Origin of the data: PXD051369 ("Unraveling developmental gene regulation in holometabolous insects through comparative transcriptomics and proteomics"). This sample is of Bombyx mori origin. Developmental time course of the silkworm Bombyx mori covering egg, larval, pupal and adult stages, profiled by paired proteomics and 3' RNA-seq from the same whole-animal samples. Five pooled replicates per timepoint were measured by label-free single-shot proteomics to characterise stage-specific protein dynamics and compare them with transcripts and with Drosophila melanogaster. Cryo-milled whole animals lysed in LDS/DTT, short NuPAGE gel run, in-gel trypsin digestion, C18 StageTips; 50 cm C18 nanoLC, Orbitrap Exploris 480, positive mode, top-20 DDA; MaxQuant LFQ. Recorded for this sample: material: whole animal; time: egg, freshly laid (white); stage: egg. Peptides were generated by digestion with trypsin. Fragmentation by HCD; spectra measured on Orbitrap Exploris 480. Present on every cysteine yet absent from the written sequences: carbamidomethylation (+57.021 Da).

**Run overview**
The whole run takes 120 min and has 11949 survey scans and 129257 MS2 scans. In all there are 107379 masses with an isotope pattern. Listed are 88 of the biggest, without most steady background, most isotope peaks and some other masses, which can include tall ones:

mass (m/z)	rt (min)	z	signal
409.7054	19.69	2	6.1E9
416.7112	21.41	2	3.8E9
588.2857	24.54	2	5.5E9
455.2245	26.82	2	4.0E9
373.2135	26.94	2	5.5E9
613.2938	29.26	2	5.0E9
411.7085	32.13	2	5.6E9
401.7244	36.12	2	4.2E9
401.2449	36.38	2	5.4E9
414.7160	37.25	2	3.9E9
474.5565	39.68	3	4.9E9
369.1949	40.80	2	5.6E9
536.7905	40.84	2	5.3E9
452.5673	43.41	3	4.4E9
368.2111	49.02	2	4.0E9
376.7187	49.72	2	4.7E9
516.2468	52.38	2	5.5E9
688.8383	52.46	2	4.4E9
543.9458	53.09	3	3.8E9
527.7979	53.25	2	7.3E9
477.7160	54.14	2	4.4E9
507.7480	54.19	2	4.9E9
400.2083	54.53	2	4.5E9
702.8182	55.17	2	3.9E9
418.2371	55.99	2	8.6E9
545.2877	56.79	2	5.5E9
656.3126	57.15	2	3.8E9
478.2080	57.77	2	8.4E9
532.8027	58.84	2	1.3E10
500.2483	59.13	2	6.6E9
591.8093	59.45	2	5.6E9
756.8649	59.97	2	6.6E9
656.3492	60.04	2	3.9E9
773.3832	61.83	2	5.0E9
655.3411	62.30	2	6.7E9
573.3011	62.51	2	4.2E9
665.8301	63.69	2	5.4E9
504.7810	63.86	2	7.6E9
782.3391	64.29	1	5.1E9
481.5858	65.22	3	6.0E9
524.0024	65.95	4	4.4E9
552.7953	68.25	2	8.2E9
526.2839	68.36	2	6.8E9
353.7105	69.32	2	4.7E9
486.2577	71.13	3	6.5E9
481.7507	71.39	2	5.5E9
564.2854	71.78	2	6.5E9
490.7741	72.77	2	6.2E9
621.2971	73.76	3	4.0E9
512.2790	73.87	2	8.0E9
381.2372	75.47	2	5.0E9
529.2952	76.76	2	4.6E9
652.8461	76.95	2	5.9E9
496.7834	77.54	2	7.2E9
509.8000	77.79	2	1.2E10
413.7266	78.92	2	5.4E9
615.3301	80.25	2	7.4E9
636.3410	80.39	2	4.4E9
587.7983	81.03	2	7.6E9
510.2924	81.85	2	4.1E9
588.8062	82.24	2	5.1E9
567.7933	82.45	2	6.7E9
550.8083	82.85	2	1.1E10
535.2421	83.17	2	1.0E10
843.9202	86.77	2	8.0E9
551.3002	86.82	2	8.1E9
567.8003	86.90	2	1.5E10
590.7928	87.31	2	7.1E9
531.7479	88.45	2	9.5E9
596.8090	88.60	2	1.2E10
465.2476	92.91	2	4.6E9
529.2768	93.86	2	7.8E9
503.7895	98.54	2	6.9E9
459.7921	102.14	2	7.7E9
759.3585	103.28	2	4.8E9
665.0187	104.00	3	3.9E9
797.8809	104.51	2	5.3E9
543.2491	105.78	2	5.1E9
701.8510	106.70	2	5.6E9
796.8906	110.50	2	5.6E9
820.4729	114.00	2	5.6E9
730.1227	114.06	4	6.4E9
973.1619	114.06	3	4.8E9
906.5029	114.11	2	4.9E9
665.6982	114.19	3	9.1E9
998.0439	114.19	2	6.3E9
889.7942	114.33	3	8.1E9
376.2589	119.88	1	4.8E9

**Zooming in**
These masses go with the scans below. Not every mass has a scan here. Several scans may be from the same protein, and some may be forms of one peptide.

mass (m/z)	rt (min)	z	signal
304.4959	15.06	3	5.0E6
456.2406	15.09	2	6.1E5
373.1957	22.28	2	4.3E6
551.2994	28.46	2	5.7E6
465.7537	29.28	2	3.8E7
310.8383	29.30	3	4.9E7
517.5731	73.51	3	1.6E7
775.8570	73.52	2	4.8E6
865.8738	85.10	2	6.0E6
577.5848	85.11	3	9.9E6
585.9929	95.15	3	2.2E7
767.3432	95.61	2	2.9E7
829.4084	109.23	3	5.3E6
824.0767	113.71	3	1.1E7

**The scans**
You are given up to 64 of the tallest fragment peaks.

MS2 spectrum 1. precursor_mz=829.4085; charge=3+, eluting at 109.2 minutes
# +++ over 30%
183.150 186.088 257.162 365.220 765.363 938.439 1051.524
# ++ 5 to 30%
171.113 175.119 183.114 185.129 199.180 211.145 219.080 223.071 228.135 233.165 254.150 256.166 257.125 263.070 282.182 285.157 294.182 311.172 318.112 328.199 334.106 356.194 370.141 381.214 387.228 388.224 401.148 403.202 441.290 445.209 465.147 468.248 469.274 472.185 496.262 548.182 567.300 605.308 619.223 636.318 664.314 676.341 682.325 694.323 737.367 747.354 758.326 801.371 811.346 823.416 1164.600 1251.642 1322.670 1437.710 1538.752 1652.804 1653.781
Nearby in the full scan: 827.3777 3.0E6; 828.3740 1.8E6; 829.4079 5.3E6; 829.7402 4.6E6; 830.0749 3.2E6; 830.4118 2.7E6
Leading candidate: GAGVALAM(+15.99)FNTDASIIDFAHSSFK
Match confidence: 0.99
Competing matches: n/a
Labelled peaks: y9+ (1051.524), y8+ (938.439), a4+ (257.162), b3+ (186.088), y7+ (823.416), y11+ (1251.642), a5+ (328.199), y5+ (605.308), b4+ (285.157), y12+ (1322.670), y10+ (1164.600), y6+ (676.341), b5+ (356.194), y4+ (468.248), y13+ (1437.710), int(AGV) (228.135), y14+ (1538.752), y3+ (381.214), int(ALA) (256.166), y15+ (1652.804), b6+ (469.274), y2+ (294.182), y7-H2O++ (403.202)

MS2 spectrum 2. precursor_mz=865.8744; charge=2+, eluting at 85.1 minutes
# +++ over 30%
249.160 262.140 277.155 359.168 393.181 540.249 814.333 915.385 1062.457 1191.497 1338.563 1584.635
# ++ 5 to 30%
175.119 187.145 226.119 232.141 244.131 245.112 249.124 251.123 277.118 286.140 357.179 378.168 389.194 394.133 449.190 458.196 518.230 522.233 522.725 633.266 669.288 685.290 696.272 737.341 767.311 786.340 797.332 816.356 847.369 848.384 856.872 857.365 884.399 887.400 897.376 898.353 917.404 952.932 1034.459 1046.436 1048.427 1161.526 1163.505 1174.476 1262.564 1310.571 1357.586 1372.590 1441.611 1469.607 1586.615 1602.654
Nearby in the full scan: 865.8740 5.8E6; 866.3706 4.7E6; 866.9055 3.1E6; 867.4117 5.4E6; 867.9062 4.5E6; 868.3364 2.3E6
Leading candidate: RSDYYETFEFMDK
Match confidence: 0.99
Competing matches: n/a
Labelled peaks: b9+ (1191.497), y2+ (262.140), y3+ (393.181), b3+ (359.168), b7+ (915.385), b10+ (1338.563), y4+ (540.249), b12+ (1584.635), b6+ (814.333), b8+ (1062.457), a9+ (1163.505), a11+ (1441.611), a10+ (1310.571), b11+ (1469.607), int(FE) (277.118), b7-H2O+ (897.376), a8+ (1034.459), y2-H2O+ (244.131), prec-NH3++ (857.365), y5+ (669.288), b5+ (685.290), y7+ (917.404), b4+ (522.233), int(TF) (249.124), b7-H2O++ (449.190), y6+ (816.356), b9-NH3+ (1174.476), b7++ (458.196), b7-NH3+ (898.353), prec-H2O++ (856.872), a6+ (786.340), b8-H2O++ (522.725), y10+ (1372.590), y2-NH3+ (245.112), int(ETF) (378.168)

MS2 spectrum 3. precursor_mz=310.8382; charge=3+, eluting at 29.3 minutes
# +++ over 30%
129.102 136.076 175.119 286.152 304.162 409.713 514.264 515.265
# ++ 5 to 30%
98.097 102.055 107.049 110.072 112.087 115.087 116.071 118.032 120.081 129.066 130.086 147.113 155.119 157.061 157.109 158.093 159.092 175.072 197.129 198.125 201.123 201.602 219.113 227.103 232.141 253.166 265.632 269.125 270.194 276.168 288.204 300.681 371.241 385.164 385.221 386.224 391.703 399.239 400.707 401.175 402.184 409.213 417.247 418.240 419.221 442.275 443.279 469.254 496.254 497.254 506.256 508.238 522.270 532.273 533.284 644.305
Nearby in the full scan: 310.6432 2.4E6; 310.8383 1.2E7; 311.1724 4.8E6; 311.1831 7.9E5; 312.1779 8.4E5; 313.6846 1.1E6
Leading candidate: REVEELR
Match confidence: 0.90
Competing matches: LREDLER, probability 0.05
Different peptides fit this precursor.
Labelled peaks under the best match: y1+ (175.119), b4+ (514.264), b2+ (286.152), imm E (102.055), imm R-NH3 (112.087), y1-NH3+ (158.093), y3+ (417.247), y2-H2O+ (270.194), y1-H2O+ (157.109), y3-H2O+ (399.239), b4-H2O+ (496.254), y2+ (288.204), b2-NH3+ (269.125), b3+ (385.221)

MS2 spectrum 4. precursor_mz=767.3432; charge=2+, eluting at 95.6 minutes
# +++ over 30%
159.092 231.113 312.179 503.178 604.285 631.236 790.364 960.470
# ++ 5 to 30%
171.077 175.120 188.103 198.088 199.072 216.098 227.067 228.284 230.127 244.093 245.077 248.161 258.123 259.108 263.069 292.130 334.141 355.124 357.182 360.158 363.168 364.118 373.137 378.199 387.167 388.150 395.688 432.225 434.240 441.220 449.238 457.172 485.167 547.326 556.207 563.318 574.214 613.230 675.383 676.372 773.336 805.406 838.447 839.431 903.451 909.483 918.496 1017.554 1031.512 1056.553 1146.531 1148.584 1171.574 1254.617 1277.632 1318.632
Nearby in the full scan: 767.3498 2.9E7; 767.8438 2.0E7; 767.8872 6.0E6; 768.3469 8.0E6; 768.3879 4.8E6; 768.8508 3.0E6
Leading candidate: (-17.03)-QFEDAGIWYEHR
Match confidence: 0.99
Competing matches: n/a
Labelled peaks: y5+ (790.364), y7+ (960.470), y4+ (604.285), b4+ (503.178), y2+ (312.179), b6+ (631.236), a2+ (231.113), imm W (159.092), b2+ (259.108), y1+ (175.120), b5+ (574.214), b3+ (388.150), y3+ (441.220), int(ED) (245.077), y8+ (1031.512), y6+ (903.451), y9+ (1146.531), b4-H2O+ (485.167), int(ED-H2O) (227.067), int(DAG) (244.093), b5-H2O+ (556.207), int(EDAG) (373.137), y5-NH3+ (773.336), b6-H2O+ (613.230), a3+ (360.158)
Likely also present: NTM(+15.99)DFAYQLWTK, charge 2, m/z 767.36; its peaks: b2+ (216.098), y2+ (248.161), y3+ (434.240), y4+ (547.326), y5+ (675.383), y6+ (838.447), y7+ (909.483), y8+ (1056.553), y9+ (1171.574)

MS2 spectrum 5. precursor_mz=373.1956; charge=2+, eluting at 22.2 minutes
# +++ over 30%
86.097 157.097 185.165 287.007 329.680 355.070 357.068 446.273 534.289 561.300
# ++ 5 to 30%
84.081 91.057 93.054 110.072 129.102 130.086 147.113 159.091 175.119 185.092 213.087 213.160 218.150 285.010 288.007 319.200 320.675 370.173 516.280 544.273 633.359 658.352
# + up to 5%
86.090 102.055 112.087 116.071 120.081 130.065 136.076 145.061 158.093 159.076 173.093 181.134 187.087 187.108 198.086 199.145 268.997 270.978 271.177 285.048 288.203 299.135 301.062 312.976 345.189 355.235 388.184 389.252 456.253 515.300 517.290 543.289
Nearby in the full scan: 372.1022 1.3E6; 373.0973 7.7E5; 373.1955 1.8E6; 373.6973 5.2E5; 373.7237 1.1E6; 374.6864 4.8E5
Leading candidate: SPN(+0.98)GTIR
Match confidence: 0.99
Competing matches: n/a
Labelled peaks: y5+ (561.300), imm L/I (86.097), y6++ (329.680), a2+ (157.097), y4+ (446.273), y1+ (175.119), b2+ (185.092), y5-NH3+ (544.273), int(PN(+0.98)) (213.087), y6+ (658.352), y6-H2O++ (320.675), y5-H2O+ (543.289), imm R-NH3 (112.087), y3+ (389.252), y2-NH3+ (271.177), y1-NH3+ (158.093), y2+ (288.203), int(GT) (159.076)

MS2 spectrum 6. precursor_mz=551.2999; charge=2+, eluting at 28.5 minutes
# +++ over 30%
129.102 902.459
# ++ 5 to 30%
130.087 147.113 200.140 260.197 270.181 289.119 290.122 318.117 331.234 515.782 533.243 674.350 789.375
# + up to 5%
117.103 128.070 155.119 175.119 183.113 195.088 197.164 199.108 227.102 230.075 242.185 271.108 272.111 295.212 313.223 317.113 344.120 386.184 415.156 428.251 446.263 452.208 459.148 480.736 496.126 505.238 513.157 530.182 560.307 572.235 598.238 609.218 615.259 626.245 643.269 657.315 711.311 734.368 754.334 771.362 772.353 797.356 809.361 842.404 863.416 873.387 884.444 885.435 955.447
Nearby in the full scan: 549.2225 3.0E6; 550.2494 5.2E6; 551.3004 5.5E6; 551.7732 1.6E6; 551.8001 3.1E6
Leading candidate: AKLDNNDALK
Match confidence: 0.99
Competing matches: n/a
Labelled peaks: y1-H2O+ (129.102), y8+ (902.459), y7+ (789.375), y1+ (147.113), b2+ (200.140), y1-NH3+ (130.087), y6+ (674.350), y3+ (331.234), y9++ (515.782), y2+ (260.197), b3+ (313.223), b7+ (771.362), b2-NH3+ (183.113), b3-H2O+ (295.212), y7-NH3+ (772.353), b8+ (842.404), y8-NH3+ (885.435), y4+ (446.263), int(DNND) (459.148), b4+ (428.251), y5+ (560.307), y8-H2O+ (884.444), int(NNDA) (415.156), int(DNN) (344.120), b7-NH3+ (754.334), y6-NH3+ (657.315), y2-H2O+ (242.185), int(DN) (230.075), b7++ (386.184)

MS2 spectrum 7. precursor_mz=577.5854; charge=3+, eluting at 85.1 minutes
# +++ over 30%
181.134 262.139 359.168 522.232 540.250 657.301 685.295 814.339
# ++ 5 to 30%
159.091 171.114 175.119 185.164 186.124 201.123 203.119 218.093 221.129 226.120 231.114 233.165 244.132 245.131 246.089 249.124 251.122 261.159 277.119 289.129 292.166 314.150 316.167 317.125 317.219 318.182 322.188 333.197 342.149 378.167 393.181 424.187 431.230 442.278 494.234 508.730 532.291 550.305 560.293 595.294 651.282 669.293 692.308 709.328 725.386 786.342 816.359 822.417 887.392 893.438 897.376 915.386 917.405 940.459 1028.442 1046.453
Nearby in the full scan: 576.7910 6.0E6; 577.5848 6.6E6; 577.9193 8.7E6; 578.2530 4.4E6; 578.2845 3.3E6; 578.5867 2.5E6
The same neutral mass as scan 2, in a different charge state and at about the same time. Recurring here: scan 2's b6+, b7+, y2+, y3+, y4+, y5+, y6+ and y7+.
Leading candidate: RSDYYETFEFMDK
Match confidence: 0.99
Competing matches: n/a
Labelled peaks: b4+ (522.232), b3+ (359.168), b5+ (685.295), b6+ (814.339), y4+ (540.250), y2+ (262.139), a5+ (657.301), y5+ (669.293), int(TF) (249.124), y6+ (816.359), y3+ (393.181), int(FE) (277.119), int(TF-CO) (221.129), y7+ (917.405), a6+ (786.342), b7-H2O+ (897.376), y5-H2O+ (651.282), b7+ (915.386), a7+ (887.392), int(FEF) (424.187), a4+ (494.234), int(ETF) (378.167), y8+ (1046.453), y8-H2O+ (1028.442), int(TF-H2O) (231.114), y2-H2O+ (244.132)

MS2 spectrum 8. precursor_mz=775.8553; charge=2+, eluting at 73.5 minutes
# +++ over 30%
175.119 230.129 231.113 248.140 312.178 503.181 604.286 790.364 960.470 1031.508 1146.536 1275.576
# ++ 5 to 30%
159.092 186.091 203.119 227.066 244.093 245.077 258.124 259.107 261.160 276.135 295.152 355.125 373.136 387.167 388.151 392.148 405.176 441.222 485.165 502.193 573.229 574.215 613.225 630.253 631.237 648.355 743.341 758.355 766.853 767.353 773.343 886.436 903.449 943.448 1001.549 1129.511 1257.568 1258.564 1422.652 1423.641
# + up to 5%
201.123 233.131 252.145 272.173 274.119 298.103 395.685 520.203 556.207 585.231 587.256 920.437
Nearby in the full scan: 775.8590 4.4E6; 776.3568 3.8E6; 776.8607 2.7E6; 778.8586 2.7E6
Compared with scan 4, this peptide measures about 17.02 Da heavier. Shared peaks include that scan's y2+, y3+, y4+, y5+, y6+, y7+, y8+ and y9+. Shifted by that mass: that scan's b2+ to 276.135, b3+ to 405.176, b4+ to 520.203.
Leading candidate: QFEDAGIWYEHR
Match confidence: 0.99
Competing matches: n/a
Labelled peaks: y5+ (790.364), y7+ (960.470), y2+ (312.178), y1+ (175.119), a2+ (248.140), y8+ (1031.508), y10+ (1275.576), y4+ (604.286), y9+ (1146.536), b4-NH3+ (503.181), prec-H2O++ 13C (767.353), b2-H2O+ (258.124), prec-H2O++ (766.853), b4-H2O+ (502.193), y3+ (441.222), b6-NH3+ (631.237), b2-NH3+ (259.107), b3-NH3+ (388.151), y6+ (903.449), b3-H2O+ (387.167), b2+ (276.135), b5-NH3+ (574.215), int(ED) (245.077), imm W (159.092), y5-NH3+ (773.343), int(DAG) (244.093), b6-H2O+ (630.253), y11+ (1422.652), y10-H2O+ 13C (1258.564), b5-H2O+ (573.229), y10-H2O+ (1257.568), y2-NH3+ (295.152), b7-H2O+ (743.341), y9-NH3+ (1129.511), y7-NH3+ (943.448), int(FED) (392.148), b3+ (405.176), int(EDAG) (373.136), int(ED-H2O) (227.066), b4+ (520.203), y4-NH3+ (587.256)

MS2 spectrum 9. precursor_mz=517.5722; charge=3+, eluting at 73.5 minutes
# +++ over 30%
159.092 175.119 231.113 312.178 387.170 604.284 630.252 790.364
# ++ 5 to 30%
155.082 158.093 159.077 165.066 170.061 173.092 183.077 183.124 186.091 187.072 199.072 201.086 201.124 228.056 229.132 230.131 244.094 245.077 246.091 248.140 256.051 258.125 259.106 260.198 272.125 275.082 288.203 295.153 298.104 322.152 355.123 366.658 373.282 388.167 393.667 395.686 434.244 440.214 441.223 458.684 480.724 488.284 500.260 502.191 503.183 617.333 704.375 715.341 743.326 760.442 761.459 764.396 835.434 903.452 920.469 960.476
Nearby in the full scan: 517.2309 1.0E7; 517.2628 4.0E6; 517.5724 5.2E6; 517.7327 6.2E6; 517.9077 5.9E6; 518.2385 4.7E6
Same neutral mass as scan 8, at another charge and at about the same time. The peaks in common include that scan's y1+, y2+, y3+, y4+, y5+, y6+ and y7+.
Leading candidate: QFEDAGIWYEHR
Match confidence: 0.99
Competing matches: n/a
Labelled peaks: imm W (159.092), y5+ (790.364), y4+ (604.284), y2+ (312.178), y1+ (175.119), b6-H2O+ (630.252), b3-H2O+ (387.170), y3+ (441.223), b2-NH3+ (259.106), int(DAG) (244.094), y5++ (395.686), y7+ (960.476), a2+ (248.140), b4-H2O+ (502.191), b2-H2O+ (258.125), y6+ (903.452), b4-NH3+ (503.183), y2-NH3+ (295.153), int(ED) (245.077), int(DA-CO) (159.077), y1-NH3+ (158.093), int(DA) (187.072)

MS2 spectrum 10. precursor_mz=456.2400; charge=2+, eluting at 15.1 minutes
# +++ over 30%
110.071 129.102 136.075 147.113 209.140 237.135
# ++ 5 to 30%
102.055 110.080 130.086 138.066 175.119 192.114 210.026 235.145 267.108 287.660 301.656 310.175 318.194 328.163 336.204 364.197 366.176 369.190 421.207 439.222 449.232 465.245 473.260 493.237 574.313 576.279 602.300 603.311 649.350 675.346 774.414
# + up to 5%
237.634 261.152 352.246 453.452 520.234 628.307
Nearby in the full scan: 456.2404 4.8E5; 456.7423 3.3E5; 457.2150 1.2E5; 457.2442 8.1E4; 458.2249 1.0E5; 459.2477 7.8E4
Leading candidate: HVVHEYK
Match confidence: 0.99
Competing matches: n/a
Labelled peaks: imm H (110.071), a2+ (209.140), y1-H2O+ (129.102), b2+ (237.135), y1+ (147.113), imm Y (136.075), b5++ (301.656), y1-NH3+ (130.086), b5+ (602.300), int(VHE) (366.176), y2+ (310.175), y6+ (774.414), y5+ (675.346), b3+ (336.204), b4+ (473.260), imm E (102.055), b3-H2O+ (318.194), y3-H2O+ (421.207), y4+ (576.279), y3+ (439.222), int(HE) (267.108), int(VVHE) (465.245), a5+ (574.313)

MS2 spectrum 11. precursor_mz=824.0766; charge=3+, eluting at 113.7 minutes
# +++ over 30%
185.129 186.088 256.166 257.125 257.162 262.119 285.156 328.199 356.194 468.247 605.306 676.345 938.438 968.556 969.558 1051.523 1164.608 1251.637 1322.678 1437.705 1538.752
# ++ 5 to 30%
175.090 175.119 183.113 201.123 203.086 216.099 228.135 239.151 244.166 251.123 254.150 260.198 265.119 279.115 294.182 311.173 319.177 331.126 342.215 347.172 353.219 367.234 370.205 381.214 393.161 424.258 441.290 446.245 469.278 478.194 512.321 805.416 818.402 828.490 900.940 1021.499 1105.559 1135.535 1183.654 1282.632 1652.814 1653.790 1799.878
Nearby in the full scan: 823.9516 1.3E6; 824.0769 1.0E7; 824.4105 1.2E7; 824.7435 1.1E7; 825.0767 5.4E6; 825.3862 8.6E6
Relative to scan 1, this peptide measures about 16.00 Da lighter. Recurring here: scan 1's y6+, y8+, y9+, y10+, y11+, y12+, y13+ and y14+.
Leading candidate: GAGVALAMFNTDASIIDFAHSSFK
Match confidence: 0.99
Competing matches: n/a
Labelled peaks: y9+ (1051.523), a4+ (257.162), y8+ (938.438), b3+ (186.088), y11+ (1251.637), a5+ (328.199), y5+ (605.306), int(ALA) (256.166), y13+ (1437.705), y12+ (1322.678), b5+ (356.194), int(AL) (185.129), b4+ (285.156), y10+ (1164.608), y4+ (468.247), y6+ (676.345), y14+ (1538.752), int(FN) (262.119), int(AGV) (228.135), int(NT) (216.099), int(SI-H2O) (183.113), int(MF-CO) (251.123), int(AM-CO) (175.090), int(AM) (203.086), y16+ (1799.878), y3+ (381.214), b6+ (469.278), y2+ (294.182), int(FNTD) (478.194), int(MF) (279.115), prec-NH3+++ (818.402), int(SI) (201.123), int(NTD) (331.126), int(MFN) (393.161)

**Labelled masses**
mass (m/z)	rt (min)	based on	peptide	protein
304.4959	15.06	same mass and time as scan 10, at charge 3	HVVHEYK	Isocitrate dehydrogenase [NADP] (Q2F681)
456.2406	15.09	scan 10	HVVHEYK	Isocitrate dehydrogenase [NADP] (Q2F681)
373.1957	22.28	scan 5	SPN(+0.98)GTIR	Isocitrate dehydrogenase [NADP] (Q2F681)
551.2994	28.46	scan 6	AKLDNNDALK	Isocitrate dehydrogenase [NADP] (Q2F681)
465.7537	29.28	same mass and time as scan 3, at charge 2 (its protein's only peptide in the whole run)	REVEELR	Uncharacterized protein (A0A8R1WJN9) (rests on one peptide)
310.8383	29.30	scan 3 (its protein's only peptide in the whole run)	REVEELR	Uncharacterized protein (A0A8R1WJN9) (rests on one peptide)
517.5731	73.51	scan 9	QFEDAGIWYEHR	Isocitrate dehydrogenase [NADP] (Q2F681)
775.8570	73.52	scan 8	QFEDAGIWYEHR	Isocitrate dehydrogenase [NADP] (Q2F681)
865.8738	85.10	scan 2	RSDYYETFEFMDK	Isocitrate dehydrogenase [NADP] (Q2F681)
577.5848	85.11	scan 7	RSDYYETFEFMDK	Isocitrate dehydrogenase [NADP] (Q2F681)
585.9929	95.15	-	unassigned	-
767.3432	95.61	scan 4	(-17.03)-QFEDAGIWYEHR	Isocitrate dehydrogenase [NADP] (Q2F681)
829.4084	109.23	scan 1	GAGVALAM(+15.99)FNTDASIIDFAHSSFK	Isocitrate dehydrogenase [NADP] (Q2F681)
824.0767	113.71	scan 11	GAGVALAMFNTDASIIDFAHSSFK	Isocitrate dehydrogenase [NADP] (Q2F681)

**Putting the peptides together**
- Scans 1, 2, 4, 5, 6, 7, 8, 9, 10 and 11: 6 peptides of Isocitrate dehydrogenase [NADP] (692823, Q2F681). These scans cover residues 93-99, 165-195, 235-246, 341-350 and 385-397 of its 408 residues.